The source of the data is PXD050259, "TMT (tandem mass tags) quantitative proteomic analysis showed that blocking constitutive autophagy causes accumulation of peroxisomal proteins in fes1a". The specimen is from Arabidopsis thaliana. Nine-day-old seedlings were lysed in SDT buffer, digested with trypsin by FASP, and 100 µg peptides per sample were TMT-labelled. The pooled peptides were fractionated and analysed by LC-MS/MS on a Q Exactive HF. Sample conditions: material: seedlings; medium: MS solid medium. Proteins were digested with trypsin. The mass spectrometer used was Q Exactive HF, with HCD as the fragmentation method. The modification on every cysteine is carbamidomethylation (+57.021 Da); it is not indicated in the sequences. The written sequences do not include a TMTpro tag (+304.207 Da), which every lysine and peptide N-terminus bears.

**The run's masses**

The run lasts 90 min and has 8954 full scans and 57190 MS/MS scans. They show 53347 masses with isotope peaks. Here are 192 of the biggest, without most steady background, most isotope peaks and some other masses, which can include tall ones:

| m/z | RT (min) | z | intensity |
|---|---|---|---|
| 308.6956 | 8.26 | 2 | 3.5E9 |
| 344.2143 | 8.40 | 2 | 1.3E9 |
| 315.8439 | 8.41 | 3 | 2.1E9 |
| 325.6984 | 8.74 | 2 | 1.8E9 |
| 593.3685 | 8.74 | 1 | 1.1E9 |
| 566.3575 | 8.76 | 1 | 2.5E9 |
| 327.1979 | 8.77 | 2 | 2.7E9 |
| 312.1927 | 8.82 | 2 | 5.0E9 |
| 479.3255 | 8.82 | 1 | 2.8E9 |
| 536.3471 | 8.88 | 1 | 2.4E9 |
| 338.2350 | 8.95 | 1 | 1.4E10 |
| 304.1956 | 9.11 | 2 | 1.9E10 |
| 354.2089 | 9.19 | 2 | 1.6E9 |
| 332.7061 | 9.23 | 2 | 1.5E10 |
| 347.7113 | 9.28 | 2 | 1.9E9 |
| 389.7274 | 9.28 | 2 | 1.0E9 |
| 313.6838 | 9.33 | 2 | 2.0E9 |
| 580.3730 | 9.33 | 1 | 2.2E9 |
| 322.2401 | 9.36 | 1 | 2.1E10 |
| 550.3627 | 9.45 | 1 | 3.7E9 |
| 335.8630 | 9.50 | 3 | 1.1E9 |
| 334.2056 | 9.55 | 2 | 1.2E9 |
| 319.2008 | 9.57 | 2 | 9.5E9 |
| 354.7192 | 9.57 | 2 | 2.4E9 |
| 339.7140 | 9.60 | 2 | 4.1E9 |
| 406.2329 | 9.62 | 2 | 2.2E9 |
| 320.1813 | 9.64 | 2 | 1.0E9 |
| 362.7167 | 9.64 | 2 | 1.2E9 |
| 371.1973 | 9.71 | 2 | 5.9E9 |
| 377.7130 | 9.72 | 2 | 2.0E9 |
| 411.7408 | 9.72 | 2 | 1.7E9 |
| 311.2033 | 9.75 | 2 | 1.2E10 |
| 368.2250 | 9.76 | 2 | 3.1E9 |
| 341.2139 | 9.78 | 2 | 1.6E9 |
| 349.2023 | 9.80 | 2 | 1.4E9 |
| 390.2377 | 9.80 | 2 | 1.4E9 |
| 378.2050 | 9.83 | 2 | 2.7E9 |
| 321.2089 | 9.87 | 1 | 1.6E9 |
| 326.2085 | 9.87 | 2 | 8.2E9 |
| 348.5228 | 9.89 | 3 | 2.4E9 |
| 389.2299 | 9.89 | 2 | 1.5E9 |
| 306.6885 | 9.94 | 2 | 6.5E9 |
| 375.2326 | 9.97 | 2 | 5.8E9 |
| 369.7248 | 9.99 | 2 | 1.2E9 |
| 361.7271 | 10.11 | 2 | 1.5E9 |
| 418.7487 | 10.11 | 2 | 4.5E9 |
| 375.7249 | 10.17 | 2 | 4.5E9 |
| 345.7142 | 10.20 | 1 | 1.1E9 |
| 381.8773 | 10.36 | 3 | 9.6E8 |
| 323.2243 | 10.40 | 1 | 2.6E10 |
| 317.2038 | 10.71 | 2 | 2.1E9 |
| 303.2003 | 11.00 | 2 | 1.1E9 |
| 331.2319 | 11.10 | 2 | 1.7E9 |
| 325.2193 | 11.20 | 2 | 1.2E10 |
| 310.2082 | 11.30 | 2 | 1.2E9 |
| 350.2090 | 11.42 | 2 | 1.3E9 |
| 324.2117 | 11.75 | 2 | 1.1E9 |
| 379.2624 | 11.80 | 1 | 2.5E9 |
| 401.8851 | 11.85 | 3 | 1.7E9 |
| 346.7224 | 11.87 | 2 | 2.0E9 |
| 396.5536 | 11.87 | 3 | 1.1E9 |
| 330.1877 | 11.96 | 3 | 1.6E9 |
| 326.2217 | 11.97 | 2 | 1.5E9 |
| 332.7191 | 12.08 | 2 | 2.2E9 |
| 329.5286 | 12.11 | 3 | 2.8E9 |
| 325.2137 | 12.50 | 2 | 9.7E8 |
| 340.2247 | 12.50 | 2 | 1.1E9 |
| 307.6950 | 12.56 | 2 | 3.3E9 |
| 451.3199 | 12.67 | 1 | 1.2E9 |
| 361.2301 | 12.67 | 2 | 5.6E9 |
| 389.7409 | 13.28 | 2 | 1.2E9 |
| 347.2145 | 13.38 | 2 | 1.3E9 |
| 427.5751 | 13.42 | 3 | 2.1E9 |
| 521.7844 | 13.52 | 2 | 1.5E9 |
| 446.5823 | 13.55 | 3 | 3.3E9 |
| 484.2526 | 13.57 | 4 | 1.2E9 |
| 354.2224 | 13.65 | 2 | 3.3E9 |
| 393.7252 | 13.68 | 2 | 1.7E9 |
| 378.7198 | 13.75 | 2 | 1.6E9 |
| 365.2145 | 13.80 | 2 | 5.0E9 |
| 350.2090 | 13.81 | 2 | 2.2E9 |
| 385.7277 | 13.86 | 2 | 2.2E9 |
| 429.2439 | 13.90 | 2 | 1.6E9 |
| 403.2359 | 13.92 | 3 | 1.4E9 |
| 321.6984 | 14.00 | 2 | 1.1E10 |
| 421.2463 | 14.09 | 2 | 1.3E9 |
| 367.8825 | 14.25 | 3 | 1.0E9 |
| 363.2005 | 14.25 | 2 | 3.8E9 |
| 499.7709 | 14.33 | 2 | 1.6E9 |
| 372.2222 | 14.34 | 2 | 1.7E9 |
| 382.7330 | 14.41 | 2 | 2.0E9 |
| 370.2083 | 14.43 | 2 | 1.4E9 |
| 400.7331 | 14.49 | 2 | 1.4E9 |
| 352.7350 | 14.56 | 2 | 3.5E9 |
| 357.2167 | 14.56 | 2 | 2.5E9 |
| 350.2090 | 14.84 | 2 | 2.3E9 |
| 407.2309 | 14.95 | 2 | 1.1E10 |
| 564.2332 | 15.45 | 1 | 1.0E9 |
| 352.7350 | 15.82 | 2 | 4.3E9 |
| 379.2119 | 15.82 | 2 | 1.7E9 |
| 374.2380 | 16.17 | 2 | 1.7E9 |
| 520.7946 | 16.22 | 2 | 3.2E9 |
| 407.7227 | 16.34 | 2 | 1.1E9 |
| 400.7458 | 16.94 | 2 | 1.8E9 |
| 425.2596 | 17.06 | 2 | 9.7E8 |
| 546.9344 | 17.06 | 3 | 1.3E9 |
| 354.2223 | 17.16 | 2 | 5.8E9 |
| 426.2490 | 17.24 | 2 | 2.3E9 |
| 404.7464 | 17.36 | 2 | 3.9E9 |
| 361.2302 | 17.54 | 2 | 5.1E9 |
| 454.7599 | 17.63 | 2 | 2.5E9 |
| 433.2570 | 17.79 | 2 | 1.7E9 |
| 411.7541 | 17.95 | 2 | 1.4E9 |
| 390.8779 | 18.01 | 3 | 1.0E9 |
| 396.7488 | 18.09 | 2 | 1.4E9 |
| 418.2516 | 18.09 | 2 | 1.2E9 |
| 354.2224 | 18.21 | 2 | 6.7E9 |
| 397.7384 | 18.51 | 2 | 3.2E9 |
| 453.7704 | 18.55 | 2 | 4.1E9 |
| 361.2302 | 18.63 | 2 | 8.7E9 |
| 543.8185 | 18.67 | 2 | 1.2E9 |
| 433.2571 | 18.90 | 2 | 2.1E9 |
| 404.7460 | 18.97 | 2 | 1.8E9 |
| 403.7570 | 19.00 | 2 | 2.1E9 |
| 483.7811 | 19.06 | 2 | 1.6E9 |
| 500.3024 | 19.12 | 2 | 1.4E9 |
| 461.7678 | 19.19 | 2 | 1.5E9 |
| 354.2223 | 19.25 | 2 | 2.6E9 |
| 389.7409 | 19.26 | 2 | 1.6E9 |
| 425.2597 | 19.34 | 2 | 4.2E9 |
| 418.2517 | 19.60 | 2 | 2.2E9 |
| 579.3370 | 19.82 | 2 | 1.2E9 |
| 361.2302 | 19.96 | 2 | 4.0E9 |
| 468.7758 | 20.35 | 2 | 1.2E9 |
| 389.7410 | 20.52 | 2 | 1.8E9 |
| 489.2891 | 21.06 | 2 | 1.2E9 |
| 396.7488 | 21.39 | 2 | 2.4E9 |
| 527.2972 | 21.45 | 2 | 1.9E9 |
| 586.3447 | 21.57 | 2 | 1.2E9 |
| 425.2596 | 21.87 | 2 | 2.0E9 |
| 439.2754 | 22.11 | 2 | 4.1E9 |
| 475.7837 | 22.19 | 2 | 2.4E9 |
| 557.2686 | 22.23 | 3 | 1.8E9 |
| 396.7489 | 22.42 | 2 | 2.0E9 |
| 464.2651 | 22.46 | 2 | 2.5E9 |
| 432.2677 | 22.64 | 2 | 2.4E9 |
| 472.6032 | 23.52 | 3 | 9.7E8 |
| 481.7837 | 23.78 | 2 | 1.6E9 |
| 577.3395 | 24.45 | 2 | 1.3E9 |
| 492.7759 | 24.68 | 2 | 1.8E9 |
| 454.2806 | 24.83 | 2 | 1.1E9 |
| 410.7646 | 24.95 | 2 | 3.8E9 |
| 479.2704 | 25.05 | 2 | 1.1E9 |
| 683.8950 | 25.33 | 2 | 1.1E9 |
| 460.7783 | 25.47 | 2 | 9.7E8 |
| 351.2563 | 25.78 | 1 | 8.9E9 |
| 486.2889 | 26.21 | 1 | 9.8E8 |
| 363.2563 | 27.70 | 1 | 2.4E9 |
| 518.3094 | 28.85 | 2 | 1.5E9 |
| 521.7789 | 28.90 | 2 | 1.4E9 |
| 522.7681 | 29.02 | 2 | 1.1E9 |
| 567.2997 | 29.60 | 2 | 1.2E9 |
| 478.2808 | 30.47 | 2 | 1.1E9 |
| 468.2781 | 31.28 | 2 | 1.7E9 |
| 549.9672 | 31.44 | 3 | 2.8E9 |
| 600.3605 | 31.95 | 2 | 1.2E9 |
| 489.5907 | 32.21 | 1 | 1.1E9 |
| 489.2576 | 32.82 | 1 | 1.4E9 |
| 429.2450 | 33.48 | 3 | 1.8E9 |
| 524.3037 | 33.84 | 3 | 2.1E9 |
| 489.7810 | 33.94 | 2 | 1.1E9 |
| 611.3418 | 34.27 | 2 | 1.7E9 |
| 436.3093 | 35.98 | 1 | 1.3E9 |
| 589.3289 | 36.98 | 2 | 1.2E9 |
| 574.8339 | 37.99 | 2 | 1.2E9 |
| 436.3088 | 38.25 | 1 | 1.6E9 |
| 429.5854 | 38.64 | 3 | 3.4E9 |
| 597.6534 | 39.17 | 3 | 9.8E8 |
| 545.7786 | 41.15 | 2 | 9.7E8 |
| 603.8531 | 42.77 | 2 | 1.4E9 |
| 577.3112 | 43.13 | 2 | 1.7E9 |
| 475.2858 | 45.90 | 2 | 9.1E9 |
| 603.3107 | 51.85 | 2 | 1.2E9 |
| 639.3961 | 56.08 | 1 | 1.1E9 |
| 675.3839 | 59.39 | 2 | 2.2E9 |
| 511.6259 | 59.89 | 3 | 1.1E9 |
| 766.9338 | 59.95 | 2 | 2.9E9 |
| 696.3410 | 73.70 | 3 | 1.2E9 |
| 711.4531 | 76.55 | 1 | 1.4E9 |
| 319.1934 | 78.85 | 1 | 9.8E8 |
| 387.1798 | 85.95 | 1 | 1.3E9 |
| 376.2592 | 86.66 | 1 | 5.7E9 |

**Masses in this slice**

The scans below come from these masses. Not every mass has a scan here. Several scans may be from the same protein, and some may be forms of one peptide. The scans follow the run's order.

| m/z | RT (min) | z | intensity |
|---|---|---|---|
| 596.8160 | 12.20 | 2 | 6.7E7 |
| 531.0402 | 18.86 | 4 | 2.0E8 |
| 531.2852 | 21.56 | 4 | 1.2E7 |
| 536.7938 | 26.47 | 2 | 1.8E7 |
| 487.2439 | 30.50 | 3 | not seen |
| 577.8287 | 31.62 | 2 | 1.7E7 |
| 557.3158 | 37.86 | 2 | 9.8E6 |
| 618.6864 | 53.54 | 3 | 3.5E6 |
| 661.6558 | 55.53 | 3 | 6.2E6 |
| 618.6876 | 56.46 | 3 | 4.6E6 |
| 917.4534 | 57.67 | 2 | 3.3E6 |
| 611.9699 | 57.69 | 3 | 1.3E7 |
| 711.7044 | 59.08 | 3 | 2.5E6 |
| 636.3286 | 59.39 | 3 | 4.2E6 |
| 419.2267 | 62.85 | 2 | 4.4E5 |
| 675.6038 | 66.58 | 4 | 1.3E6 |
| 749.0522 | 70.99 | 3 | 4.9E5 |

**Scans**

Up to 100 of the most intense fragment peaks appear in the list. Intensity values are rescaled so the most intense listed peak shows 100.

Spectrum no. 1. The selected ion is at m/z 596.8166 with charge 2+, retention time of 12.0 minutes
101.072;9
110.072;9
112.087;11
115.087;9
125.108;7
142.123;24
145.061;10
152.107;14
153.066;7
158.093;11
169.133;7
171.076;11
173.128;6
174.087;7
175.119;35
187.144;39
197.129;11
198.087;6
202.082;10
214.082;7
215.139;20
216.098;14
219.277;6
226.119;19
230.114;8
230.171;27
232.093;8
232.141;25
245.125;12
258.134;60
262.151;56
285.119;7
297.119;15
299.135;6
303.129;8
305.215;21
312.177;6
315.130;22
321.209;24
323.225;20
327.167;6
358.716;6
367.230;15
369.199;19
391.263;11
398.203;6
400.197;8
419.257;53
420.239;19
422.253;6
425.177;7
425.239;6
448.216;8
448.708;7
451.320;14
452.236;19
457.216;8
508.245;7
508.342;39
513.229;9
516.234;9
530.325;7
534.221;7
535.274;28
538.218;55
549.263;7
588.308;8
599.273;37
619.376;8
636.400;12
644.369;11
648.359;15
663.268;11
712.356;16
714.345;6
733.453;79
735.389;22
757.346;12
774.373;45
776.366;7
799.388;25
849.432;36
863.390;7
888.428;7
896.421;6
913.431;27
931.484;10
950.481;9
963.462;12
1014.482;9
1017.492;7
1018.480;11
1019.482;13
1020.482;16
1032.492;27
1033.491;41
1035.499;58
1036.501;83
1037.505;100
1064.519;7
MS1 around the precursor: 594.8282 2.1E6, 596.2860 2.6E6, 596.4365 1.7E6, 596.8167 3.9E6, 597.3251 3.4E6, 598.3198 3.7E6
Peak identities: 175.119 -> y1, 262.151 -> y2, 448.216 -> y4, 549.263 -> y5, 774.373 -> y7, 419.257 -> b1, 644.369 -> b3, 931.484 -> b6, 158.093 -> y1-NH3, 245.125 -> y2-NH3, 216.098 -> y4-NH3++, 757.346 -> y7-NH3, 391.263 -> a1, 588.308 -> precursor-NH3++, 101.072 -> imm. Q, 112.087 -> imm. R-NH3, 305.215 -> cleaved tag
Call: NPQTGESR
Reliability: almost certain, 98%
Not ruled out: none close

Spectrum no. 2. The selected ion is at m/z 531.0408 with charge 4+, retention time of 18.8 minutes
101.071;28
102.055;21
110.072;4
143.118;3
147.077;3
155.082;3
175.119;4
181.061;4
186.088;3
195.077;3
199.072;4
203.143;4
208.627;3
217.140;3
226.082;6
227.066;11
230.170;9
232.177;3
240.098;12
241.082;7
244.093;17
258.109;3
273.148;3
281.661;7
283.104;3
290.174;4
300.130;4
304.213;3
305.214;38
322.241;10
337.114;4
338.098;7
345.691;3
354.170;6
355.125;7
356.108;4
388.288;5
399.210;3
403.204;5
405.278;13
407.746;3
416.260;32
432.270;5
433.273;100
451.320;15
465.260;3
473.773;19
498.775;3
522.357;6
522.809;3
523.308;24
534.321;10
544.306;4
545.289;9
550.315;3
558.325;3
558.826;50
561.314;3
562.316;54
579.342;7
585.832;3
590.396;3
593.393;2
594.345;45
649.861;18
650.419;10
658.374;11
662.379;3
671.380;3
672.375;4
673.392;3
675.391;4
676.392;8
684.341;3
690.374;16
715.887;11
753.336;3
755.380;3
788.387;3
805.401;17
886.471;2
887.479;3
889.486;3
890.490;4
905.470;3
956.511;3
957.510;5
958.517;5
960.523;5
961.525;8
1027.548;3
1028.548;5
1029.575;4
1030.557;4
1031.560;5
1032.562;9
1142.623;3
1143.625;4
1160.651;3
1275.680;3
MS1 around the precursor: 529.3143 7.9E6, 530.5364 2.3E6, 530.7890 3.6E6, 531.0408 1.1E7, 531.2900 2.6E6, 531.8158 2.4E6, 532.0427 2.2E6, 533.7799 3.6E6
Peak identities: 451.320 -> y1, 304.213 -> y2++, 203.143 -> y2+++, 416.260 -> y4++, 473.773 -> y5++, 523.308 -> y6++, 558.826 -> y7++, 594.345 -> y8++, 658.374 -> y9++, 715.887 -> y10++, 433.273 -> b1, 562.316 -> b2, 690.374 -> b3, 805.401 -> b4, 590.396 -> y2-NH3, 407.746 -> y4-NH3++, 465.260 -> y5-NH3++, 550.315 -> y7-NH3++, 585.832 -> y8-NH3++, 649.861 -> y9-NH3++, 544.306 -> b2-H2O, 545.289 -> b2-NH3, 405.278 -> a1, 534.321 -> a2, 662.379 -> a3, 240.098 -> int(EQ-H2O), 244.093 -> int(QD), 258.109 -> int(EQ), 101.071 -> imm. Q, 102.055 -> imm. E, 110.072 -> imm. H, 305.214 -> cleaved tag
Call: QEQDQAAVDSHRK selected as M+1
Reliability: highly likely, 90%
Not ruled out: none close

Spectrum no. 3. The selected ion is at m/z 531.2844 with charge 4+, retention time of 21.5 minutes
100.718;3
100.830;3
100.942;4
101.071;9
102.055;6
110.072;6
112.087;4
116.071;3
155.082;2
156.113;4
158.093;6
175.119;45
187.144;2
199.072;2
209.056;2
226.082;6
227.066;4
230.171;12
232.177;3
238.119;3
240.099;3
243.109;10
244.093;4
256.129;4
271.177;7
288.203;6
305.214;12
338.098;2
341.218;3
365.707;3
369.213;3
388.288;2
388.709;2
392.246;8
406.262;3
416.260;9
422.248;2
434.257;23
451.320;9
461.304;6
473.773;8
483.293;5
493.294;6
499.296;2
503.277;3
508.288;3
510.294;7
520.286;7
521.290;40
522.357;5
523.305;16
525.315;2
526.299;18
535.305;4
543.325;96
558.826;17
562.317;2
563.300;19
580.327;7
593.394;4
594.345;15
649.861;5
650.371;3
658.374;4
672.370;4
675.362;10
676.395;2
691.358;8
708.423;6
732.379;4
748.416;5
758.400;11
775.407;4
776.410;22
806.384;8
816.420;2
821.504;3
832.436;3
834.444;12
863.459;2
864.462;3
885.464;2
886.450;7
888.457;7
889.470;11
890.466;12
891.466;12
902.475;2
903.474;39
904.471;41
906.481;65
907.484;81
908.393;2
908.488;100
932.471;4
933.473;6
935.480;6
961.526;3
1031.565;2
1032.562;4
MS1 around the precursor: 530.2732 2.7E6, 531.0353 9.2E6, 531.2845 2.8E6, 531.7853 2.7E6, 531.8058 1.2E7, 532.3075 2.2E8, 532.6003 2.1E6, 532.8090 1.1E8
Peak identities: 451.320 -> y1, 416.260 -> y4++, 473.773 -> y5++, 523.305 -> y6++, 558.826 -> y7++, 594.345 -> y8++, 658.374 -> y9++, 434.257 -> b1, 563.300 -> b2, 691.358 -> b3, 806.384 -> b4, 649.861 -> y9-NH3++, 406.262 -> a1, 535.305 -> a2, 101.071 -> imm. Q, 102.055 -> imm. E, 110.072 -> imm. H, 112.087 -> imm. R-NH3, 305.214 -> cleaved tag
Call: EEQDQAAVDSHRK selected as M+1
Reliability: almost certain, 99%
Not ruled out: none close

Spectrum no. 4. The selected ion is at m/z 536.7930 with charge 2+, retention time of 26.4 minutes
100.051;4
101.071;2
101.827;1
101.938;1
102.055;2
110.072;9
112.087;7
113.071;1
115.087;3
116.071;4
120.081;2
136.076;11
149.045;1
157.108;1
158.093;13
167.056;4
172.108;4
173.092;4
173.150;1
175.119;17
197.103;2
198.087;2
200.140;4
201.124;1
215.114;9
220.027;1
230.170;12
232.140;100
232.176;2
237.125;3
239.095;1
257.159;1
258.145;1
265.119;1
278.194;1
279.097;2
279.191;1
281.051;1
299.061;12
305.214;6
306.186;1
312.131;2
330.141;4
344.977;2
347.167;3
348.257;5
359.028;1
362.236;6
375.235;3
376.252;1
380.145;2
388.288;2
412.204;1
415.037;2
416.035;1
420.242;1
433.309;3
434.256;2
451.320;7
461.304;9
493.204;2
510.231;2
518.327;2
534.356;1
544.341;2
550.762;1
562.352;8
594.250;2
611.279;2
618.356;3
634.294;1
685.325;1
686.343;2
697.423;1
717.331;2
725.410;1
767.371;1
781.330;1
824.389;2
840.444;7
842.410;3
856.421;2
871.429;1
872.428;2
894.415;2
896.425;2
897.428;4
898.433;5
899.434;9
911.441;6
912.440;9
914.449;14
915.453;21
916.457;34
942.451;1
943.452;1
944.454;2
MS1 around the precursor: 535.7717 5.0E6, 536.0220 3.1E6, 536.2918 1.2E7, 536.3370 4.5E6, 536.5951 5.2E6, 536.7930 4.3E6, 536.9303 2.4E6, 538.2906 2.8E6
Peak identities: 175.119 -> y1, 232.140 -> y2, 347.167 -> y3, 510.231 -> y4, 611.279 -> y5, 362.236 -> b1, 461.304 -> b2, 562.352 -> b3, 725.410 -> b4, 840.444 -> b5, 157.108 -> y1-H2O, 158.093 -> y1-NH3, 215.114 -> y2-NH3, 330.141 -> y3-NH3, 493.204 -> y4-NH3, 594.250 -> y5-NH3, 544.341 -> b3-H2O, 433.309 -> a2, 534.356 -> a3, 697.423 -> a4, 201.124 -> int(VT), 237.125 -> int(TY-CO), 265.119 -> int(TY), 279.097 -> int(YD), 380.145 -> int(TYD), 112.087 -> imm. R-NH3, 136.076 -> imm. Y, 305.214 -> cleaved tag
Call: GVTYDGR selected as M+1
Reliability: almost certain, 99%
Not ruled out: none close

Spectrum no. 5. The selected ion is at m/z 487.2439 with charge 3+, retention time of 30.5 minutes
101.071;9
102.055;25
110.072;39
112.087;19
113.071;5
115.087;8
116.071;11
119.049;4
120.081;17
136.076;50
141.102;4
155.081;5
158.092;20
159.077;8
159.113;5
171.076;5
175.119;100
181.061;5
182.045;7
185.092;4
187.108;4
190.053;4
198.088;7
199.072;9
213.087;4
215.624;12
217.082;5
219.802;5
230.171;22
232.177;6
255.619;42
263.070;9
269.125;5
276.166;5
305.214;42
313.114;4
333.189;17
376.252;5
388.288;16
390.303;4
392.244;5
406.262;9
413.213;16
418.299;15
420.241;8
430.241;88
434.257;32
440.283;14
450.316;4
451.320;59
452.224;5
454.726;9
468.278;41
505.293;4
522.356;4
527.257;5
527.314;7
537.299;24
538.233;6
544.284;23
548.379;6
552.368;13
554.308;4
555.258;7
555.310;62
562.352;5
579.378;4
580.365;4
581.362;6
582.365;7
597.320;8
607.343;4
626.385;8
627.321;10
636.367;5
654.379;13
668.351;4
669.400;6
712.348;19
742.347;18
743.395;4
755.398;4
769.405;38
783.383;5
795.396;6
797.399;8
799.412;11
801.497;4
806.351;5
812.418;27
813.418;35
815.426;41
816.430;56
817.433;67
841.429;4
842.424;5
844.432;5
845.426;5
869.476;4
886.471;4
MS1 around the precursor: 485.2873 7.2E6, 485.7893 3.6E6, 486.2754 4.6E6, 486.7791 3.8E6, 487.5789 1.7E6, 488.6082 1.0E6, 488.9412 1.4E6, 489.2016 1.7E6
Peak identities: 175.119 -> y1, 276.166 -> y2, 333.189 -> y3, 430.241 -> y4, 215.624 -> y4++, 544.284 -> y5, 806.351 -> y7, 468.278 -> b1, 555.310 -> b2, 654.379 -> b3, 769.405 -> b4, 158.092 -> y1-NH3, 413.213 -> y4-NH3, 527.257 -> y5-NH3, 627.321 -> y6-CH4SO, 742.347 -> y7-CH4SO, 537.299 -> b2-H2O, 636.367 -> b3-H2O, 440.283 -> a1, 527.314 -> a2, 626.385 -> a3, 269.125 -> int(NPG), 112.087 -> imm. R-NH3, 136.076 -> imm. Y, 305.214 -> cleaved tag
Call: YSVDM(ox)NPGTR
Reliability: almost certain, 99%
Not ruled out: none close

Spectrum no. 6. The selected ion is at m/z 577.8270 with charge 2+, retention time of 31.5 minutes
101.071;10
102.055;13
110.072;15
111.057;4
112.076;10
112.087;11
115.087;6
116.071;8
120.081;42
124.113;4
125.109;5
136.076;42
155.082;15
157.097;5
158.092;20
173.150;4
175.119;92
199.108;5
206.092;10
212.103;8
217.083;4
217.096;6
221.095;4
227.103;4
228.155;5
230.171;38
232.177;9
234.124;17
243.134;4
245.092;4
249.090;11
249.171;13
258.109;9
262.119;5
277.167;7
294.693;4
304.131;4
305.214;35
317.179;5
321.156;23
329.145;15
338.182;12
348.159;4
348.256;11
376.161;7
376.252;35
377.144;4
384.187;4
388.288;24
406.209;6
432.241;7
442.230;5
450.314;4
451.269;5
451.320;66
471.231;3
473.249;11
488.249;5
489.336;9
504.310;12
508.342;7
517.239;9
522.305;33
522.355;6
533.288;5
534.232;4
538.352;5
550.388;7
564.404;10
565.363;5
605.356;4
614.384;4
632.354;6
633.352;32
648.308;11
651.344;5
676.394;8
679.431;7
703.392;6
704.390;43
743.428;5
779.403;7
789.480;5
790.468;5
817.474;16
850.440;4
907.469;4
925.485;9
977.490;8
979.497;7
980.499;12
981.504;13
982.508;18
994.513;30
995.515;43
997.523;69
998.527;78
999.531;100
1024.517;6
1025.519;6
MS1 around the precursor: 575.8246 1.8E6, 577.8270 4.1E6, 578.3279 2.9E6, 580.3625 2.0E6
Peak identities: 175.119 -> y1, 338.182 -> y2, 451.269 -> y3, 522.305 -> y4, 651.344 -> y5, 779.403 -> y6, 376.252 -> b1, 504.310 -> b2, 633.352 -> b3, 704.390 -> b4, 817.474 -> b5, 158.092 -> y1-NH3, 321.156 -> y2-NH3, 348.256 -> a1, 605.356 -> a3, 676.394 -> a4, 789.480 -> a5, 329.145 -> int(QEA), 442.230 -> int(QEAI), 101.071 -> imm. Q, 102.055 -> imm. E, 112.087 -> imm. R-NH3, 136.076 -> imm. Y, 305.214 -> cleaved tag
Call: AQEAIYR
Reliability: almost certain, 99%
Not ruled out: none close

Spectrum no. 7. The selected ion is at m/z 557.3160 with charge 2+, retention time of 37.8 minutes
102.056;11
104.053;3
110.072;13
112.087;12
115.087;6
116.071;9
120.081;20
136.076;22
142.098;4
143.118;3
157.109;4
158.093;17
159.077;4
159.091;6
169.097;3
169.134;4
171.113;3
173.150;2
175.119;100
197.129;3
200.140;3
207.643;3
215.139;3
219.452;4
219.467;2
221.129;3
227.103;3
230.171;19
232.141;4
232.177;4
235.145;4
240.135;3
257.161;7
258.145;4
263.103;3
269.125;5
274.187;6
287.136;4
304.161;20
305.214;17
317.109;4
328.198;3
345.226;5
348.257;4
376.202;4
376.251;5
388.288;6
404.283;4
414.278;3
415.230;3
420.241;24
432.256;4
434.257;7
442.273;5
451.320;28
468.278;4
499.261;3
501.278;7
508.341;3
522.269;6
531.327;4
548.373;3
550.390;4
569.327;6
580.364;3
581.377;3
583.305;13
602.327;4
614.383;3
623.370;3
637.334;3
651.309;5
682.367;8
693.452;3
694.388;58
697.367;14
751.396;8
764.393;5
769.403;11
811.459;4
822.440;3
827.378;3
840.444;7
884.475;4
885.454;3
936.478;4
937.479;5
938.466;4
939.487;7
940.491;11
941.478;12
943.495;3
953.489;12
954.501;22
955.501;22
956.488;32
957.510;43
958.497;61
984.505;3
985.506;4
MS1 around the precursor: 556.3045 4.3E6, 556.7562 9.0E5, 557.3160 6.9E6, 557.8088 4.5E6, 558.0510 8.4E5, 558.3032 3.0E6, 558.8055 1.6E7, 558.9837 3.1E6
Peak identities: 175.119 -> y1, 274.187 -> y2, 345.226 -> y3, 432.256 -> y4, 531.327 -> y5, 694.388 -> y6, 420.241 -> b1, 583.305 -> b2, 682.367 -> b3, 769.403 -> b4, 840.444 -> b5, 157.109 -> y1-H2O, 158.093 -> y1-NH3, 257.161 -> y2-NH3, 328.198 -> y3-NH3, 415.230 -> y4-NH3, 751.396 -> b4-H2O, 240.135 -> int(VSA-H2O), 258.145 -> int(VSA), 112.087 -> imm. R-NH3, 136.076 -> imm. Y, 305.214 -> cleaved tag
Call: DYVSAVR
Reliability: almost certain, 99%
Not ruled out: none close

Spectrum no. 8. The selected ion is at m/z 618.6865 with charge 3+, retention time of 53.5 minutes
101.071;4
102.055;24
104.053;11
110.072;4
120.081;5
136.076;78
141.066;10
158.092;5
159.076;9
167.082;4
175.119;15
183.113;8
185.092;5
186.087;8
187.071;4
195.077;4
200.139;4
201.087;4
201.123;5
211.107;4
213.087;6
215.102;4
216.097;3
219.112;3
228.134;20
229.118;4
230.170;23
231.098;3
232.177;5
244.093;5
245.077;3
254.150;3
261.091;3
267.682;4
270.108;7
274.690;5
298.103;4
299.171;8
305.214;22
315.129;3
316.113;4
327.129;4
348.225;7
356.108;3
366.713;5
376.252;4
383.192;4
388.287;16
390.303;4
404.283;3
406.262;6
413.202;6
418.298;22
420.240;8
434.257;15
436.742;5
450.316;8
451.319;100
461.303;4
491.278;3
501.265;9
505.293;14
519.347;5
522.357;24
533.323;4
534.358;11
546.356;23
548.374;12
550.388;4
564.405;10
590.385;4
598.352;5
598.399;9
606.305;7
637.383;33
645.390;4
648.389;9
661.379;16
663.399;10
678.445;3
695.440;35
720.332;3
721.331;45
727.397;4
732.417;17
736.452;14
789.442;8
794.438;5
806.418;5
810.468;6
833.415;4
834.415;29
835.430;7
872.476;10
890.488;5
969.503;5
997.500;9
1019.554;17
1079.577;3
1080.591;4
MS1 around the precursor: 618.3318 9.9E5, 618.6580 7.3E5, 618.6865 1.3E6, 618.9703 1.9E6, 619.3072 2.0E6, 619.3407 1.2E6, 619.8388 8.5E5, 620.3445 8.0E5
Peak identities: 451.319 -> y1, 522.357 -> y2, 637.383 -> y3, 736.452 -> y4, 418.298 -> b1, 546.356 -> b2, 661.379 -> b3, 732.417 -> b4, 789.442 -> b5, 890.488 -> b6, 872.476 -> b6-H2O, 390.303 -> a1, 244.093 -> int(N(deam)AG), 315.129 -> int(QN(deam)A), 101.071 -> imm. Q, 102.055 -> imm. E, 305.214 -> cleaved tag
Call: IQN(deam)AGTEVVDAK
Reliability: almost certain, 99%
Not ruled out: none close

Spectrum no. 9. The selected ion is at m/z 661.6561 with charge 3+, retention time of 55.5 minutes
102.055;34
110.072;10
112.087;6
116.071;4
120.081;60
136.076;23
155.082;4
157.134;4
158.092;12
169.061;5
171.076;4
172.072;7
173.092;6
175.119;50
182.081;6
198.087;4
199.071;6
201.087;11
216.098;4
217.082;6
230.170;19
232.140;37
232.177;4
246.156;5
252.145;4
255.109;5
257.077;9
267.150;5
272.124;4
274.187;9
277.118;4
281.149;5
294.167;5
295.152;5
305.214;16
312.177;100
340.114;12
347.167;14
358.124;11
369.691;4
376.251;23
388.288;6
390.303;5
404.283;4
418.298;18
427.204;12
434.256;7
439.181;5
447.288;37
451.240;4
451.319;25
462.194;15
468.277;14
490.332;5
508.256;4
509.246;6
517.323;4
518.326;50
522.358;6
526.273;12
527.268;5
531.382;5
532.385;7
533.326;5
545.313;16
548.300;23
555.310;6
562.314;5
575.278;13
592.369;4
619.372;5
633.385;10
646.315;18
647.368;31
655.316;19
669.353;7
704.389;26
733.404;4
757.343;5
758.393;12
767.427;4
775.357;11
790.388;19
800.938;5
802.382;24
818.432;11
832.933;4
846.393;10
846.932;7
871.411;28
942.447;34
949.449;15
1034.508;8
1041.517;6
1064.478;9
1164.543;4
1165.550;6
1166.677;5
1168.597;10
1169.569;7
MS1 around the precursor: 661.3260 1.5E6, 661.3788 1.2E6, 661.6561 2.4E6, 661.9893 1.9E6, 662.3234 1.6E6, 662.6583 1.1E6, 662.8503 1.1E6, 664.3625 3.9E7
Peak identities: 175.119 -> y1, 312.177 -> y2, 427.204 -> y3, 526.273 -> y4, 655.316 -> y5, 802.382 -> y6, 949.449 -> y7, 1064.478 -> y8, 376.251 -> b1, 447.288 -> b2, 518.326 -> b3, 647.368 -> b4, 704.389 -> b5, 818.432 -> b6, 1034.508 -> b8, 158.092 -> y1-NH3, 294.167 -> y2-H2O, 295.152 -> y2-NH3, 509.246 -> y4-NH3, 1164.543 -> b9-NH3, 490.332 -> a3, 619.372 -> a4, 172.072 -> int(GN), 173.092 -> int(AE-CO), 198.087 -> int(NT-H2O), 199.071 -> int(TD-H2O), 201.087 -> int(AE), 216.098 -> int(NT), 217.082 -> int(TD), 272.124 -> int(AAE), 277.118 -> int(FE), 102.055 -> imm. E, 110.072 -> imm. H, 112.087 -> imm. R-NH3, 120.081 -> imm. F, 305.214 -> cleaved tag, 1165.550 -> b9-NH3 M+1
Call: AAAEGNTDFFEVDHR
Reliability: almost certain, 99%
Not ruled out: none close

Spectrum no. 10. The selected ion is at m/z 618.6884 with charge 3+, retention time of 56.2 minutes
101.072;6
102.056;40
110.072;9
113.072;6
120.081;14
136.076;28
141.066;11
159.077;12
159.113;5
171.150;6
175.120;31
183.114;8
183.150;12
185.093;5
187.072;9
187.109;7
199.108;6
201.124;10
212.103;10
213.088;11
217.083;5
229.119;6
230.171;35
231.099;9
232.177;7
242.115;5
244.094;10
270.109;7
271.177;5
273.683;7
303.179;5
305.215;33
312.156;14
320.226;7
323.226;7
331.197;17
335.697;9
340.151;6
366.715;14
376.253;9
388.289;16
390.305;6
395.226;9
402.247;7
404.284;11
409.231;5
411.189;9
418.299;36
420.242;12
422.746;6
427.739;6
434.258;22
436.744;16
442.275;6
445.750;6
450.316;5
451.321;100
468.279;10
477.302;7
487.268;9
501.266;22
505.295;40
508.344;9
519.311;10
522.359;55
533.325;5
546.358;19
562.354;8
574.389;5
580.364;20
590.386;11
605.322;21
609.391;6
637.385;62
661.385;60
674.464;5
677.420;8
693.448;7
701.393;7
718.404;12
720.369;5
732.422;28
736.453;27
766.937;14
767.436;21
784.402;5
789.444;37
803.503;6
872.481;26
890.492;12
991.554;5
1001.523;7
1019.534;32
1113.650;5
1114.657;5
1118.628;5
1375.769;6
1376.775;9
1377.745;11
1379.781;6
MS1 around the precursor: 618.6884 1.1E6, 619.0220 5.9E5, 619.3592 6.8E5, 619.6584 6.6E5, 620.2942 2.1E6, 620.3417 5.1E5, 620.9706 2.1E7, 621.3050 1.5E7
The same precursor as scan 8, but 3 min later. The peaks in common include scan 8's b3, b4, b5, b6, y1, y2, y3 and y4.
Peak identities: 451.321 -> y1, 522.359 -> y2, 637.385 -> y3, 736.453 -> y4, 418.299 -> b1, 546.358 -> b2, 661.385 -> b3, 732.422 -> b4, 789.444 -> b5, 890.492 -> b6, 1019.534 -> b7, 872.481 -> b6-H2O, 1001.523 -> b7-H2O, 390.305 -> a1, 244.094 -> int(N(deam)AG), 101.072 -> imm. Q, 102.056 -> imm. E, 305.215 -> cleaved tag
Call: IQN(deam)AGTEVVDAK
Reliability: almost certain, 99%
Not ruled out: none close

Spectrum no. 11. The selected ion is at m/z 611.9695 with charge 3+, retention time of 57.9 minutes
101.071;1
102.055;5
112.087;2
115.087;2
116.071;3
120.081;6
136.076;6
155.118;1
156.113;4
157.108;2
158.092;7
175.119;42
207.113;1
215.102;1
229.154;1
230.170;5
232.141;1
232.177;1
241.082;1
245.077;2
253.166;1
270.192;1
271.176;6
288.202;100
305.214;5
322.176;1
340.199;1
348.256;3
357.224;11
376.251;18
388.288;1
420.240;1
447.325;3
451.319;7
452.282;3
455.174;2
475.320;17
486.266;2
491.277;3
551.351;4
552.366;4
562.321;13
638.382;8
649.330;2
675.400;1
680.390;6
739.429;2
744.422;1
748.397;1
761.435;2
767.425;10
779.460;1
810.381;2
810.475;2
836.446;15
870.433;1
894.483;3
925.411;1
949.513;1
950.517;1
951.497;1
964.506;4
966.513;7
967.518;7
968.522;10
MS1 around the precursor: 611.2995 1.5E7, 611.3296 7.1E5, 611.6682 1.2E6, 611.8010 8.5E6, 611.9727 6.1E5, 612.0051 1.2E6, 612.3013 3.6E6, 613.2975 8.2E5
Peak identities: 175.119 -> y1, 232.141 -> y2, 810.381 -> y7, 925.411 -> y8, 420.240 -> b1, 491.277 -> b2, 562.321 -> b3, 675.400 -> b4, 157.108 -> y1-H2O, 158.092 -> y1-NH3, 744.422 -> b5-H2O, 101.071 -> imm. Q, 102.055 -> imm. E, 112.087 -> imm. R-NH3, 120.081 -> imm. F, 136.076 -> imm. Y, 305.214 -> cleaved tag
Call: DAALSFN(deam)GTQYEGR
Reliability: highly likely, 90%
Not ruled out: none close

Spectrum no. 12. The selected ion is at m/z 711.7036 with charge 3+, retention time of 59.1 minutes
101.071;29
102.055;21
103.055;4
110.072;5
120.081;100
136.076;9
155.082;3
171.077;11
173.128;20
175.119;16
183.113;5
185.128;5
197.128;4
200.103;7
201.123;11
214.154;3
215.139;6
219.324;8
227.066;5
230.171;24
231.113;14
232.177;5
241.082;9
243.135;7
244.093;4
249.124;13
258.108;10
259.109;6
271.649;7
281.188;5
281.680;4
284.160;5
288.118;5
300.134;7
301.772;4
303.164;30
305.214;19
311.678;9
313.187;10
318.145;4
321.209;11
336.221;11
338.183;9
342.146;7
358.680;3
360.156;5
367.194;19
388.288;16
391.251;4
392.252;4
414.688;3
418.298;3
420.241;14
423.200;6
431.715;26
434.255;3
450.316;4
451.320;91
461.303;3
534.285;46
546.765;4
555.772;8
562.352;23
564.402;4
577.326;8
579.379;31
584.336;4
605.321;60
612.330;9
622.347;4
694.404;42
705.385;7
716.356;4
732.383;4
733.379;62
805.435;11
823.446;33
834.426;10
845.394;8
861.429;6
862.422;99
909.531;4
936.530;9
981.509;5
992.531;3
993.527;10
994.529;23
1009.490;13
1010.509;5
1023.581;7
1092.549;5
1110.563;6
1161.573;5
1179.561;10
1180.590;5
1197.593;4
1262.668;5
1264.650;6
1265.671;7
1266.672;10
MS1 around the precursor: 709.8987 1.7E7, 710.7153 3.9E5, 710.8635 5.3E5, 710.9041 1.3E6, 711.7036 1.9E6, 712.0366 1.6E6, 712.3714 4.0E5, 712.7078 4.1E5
Peak identities: 451.320 -> y1, 579.379 -> y2, 694.404 -> y3, 823.446 -> y4, 936.530 -> y5, 420.241 -> b1, 534.285 -> b2, 605.321 -> b3, 733.379 -> b4, 862.422 -> b5, 1009.490 -> b6, 562.352 -> y2-NH3, 281.680 -> y2-NH3++, 805.435 -> y4-H2O, 716.356 -> b4-NH3, 845.394 -> b5-NH3, 1179.561 -> b8-H2O, 577.326 -> a3, 705.385 -> a4, 834.426 -> a5, 173.128 -> int(SL-CO), 183.113 -> int(SL-H2O), 200.103 -> int(AQ), 201.123 -> int(SL), 215.139 -> int(LE-CO), 231.113 -> int(FT-H2O), 243.135 -> int(LE), 244.093 -> int(DQ), 249.124 -> int(FT), 258.108 -> int(QE), 101.071 -> imm. Q, 102.055 -> imm. E, 120.081 -> imm. F, 305.214 -> cleaved tag
Call: DNAQEFTSLEDQK
Reliability: almost certain, 99%
Not ruled out: none close

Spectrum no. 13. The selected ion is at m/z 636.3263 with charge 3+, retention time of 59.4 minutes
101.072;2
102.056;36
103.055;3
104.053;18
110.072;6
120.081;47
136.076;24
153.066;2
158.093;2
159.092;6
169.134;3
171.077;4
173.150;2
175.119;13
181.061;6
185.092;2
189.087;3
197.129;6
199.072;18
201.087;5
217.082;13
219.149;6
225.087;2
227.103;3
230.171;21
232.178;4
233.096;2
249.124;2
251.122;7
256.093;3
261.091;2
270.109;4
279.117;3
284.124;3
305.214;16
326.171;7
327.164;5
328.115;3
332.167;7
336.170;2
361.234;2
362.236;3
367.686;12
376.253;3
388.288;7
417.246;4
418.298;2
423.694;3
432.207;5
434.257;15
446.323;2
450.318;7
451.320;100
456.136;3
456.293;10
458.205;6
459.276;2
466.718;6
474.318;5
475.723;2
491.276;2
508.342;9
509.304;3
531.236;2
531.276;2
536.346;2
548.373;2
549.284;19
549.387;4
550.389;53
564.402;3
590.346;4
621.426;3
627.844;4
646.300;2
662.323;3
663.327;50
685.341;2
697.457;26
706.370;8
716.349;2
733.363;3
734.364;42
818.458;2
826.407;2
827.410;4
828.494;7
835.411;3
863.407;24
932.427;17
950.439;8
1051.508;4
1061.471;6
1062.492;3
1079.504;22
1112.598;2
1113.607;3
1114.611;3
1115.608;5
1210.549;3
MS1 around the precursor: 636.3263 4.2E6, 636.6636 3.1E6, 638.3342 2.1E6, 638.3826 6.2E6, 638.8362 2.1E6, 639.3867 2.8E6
Peak identities: 451.320 -> y1, 550.389 -> y2, 697.457 -> y3, 828.494 -> y4, 434.257 -> b1, 549.284 -> b2, 663.327 -> b3, 734.364 -> b4, 863.407 -> b5, 950.439 -> b6, 531.276 -> b2-H2O, 646.300 -> b3-NH3, 716.349 -> b4-H2O, 932.427 -> b6-H2O, 1061.471 -> b7-H2O, 706.370 -> a4, 835.411 -> a5, 189.087 -> int(ES-CO), 199.072 -> int(ES-H2O), 201.087 -> int(AE), 217.082 -> int(ES), 233.096 -> int(EM-CO), 251.122 -> int(MF-CO), 261.091 -> int(EM), 279.117 -> int(MF), 102.056 -> imm. E, 104.053 -> imm. M, 120.081 -> imm. F, 305.214 -> cleaved tag
Call: EDNAESEMFVK
Reliability: almost certain, 99%
Not ruled out: none close

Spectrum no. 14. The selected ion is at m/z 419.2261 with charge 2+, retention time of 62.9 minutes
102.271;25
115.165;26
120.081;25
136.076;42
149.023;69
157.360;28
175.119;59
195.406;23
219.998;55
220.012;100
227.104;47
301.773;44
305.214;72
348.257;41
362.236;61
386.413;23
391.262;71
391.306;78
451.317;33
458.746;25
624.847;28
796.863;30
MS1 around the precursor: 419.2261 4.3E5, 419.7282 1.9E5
Peak identities: -
Call: not identified

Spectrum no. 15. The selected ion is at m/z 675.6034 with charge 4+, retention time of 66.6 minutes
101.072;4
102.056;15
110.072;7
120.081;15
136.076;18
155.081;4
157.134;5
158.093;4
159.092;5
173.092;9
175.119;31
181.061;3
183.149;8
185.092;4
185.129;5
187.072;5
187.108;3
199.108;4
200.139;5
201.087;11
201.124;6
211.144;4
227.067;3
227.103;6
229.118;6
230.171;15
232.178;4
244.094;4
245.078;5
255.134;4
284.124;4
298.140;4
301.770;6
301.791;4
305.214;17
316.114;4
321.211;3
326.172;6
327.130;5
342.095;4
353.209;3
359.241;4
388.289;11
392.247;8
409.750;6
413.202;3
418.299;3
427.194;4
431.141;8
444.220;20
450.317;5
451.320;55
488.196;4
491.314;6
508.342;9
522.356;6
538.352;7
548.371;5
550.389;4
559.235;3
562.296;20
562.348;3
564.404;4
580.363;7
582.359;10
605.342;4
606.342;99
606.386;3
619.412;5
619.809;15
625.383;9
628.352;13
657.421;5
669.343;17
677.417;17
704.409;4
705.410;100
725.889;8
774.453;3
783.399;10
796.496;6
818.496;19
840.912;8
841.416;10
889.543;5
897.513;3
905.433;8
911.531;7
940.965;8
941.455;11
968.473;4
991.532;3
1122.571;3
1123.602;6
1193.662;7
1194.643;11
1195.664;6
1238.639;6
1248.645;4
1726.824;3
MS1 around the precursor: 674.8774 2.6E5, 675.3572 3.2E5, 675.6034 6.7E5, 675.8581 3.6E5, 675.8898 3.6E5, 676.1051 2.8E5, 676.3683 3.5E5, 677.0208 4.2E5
Peak identities: 175.119 -> y1, 444.220 -> y4, 562.296 -> y7++, 619.809 -> y8++, 669.343 -> y9++, 725.889 -> y10++, 783.399 -> y11++, 840.912 -> y12++, 905.433 -> y13++, 392.247 -> b1, 491.314 -> b2, 606.342 -> b3, 705.410 -> b4, 818.496 -> b5, 158.093 -> y1-NH3, 427.194 -> y4-NH3, 677.417 -> a4, 155.081 -> int(PG), 157.134 -> int(IA-CO), 173.092 -> int(AE-CO), 185.129 -> int(IA), 201.087 -> int(AE), 201.124 -> int(DL-CO), 227.067 -> int(ED-H2O), 229.118 -> int(DL), 245.078 -> int(ED), 316.114 -> int(AED), 431.141 -> int(AEDD), 102.056 -> imm. E, 305.214 -> cleaved tag, 841.416 -> y12++ M+1
Call: SVDVIAEDDLVDSCKPGDR selected as M+1
Reliability: almost certain, 99%
Not ruled out: none close

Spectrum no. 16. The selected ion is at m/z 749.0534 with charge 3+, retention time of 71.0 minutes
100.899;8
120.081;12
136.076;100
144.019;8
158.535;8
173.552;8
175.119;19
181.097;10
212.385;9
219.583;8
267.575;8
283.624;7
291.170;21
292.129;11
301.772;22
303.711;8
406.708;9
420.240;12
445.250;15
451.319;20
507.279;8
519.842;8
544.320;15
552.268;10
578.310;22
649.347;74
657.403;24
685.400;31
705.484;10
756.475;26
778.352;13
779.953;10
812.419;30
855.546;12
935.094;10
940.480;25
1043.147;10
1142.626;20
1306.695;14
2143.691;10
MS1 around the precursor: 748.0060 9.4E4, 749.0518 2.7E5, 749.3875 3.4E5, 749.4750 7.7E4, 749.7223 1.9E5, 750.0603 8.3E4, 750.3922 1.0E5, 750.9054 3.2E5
Peak identities: 175.119 -> y1, 445.250 -> y4, 544.320 -> y5, 657.403 -> y6, 756.475 -> y7, 855.546 -> y8, 1142.626 -> y11, 420.240 -> b1, 507.279 -> b2, 578.310 -> b3, 649.347 -> b4, 812.419 -> b5, 940.480 -> b6, 292.129 -> int(YQ), 136.076 -> imm. Y
Call: DSAAYQYGDDVVIVAAQR
Reliability: almost certain, 99%
Not ruled out: none close

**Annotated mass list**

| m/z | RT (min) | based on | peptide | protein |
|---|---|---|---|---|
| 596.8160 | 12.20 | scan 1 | NPQTGESR | Pyruvate dehydrogenase E1 component subunit alpha (A0A7G2DRX4) |
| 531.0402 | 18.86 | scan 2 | QEQDQAAVDSHRK selected as M+1 | PED1 |
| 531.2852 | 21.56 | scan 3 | EEQDQAAVDSHRK selected as M+1 | KAT1 |
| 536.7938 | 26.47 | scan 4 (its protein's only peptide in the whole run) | GVTYDGR selected as M+1 | BGAL6 (rests on one peptide) |
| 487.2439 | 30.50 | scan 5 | YSVDM(ox)NPGTR | Pyruvate dehydrogenase E1 component subunit alpha (A0A7G2DRX4) |
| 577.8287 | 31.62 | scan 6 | AQEAIYR | CID7 |
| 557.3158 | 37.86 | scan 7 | DYVSAVR | CID7 |
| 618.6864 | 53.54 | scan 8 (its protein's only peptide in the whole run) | IQN(deam)AGTEVVDAK | At3g47520 (rests on one peptide) |
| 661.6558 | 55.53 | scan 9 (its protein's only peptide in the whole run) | AAAEGNTDFFEVDHR | hypothetical protein (A0A178UDG0) (rests on one peptide) |
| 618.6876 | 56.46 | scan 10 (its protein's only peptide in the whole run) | IQN(deam)AGTEVVDAK | At3g47520 (rests on one peptide) |
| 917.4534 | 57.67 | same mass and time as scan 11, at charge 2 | DAALSFN(deam)GTQYEGR | Pyruvate dehydrogenase E1 component subunit alpha (A0A7G2DRX4) |
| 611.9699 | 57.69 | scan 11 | DAALSFN(deam)GTQYEGR | Pyruvate dehydrogenase E1 component subunit alpha (A0A7G2DRX4) |
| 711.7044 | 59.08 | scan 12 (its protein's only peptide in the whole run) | DNAQEFTSLEDQK | RDM4 (rests on one peptide) |
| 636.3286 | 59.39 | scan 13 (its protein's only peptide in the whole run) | EDNAESEMFVK | MCM3 (rests on one peptide) |
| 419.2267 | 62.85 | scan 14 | unknown | - |
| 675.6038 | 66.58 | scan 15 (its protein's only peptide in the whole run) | SVDVIAEDDLVDSCKPGDR selected as M+1 | MCM3 (rests on one peptide) |
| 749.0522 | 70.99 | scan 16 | DSAAYQYGDDVVIVAAQR | KAT1 |

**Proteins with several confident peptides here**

- Scans 1, 5 and 11: 3 peptides of Pyruvate dehydrogenase E1 component subunit alpha (AT9943_LOCUS7, A0A7G2DRX4). These scans cover residues 684-691, 725-734 and 809-822 of its 835 residues.
- Scans 3 and 16: 2 peptides of 3-ketoacyl-CoA thiolase 1, peroxisomal (KAT1, Q8LF48). These scans cover residues 34-51 and 204-216 of its 443 residues.
- Scans 6 and 7: 2 peptides of Polyadenylate-binding protein-interacting protein 7 (CID7, O64843). These scans cover residues 335-341 and 462-468 of its 567 residues.
- Scans 13 and 15: 2 peptides of DNA replication licensing factor MCM3 (MCM3, Q9FL33). These scans cover residues 207-225 and 515-525 of its 776 residues.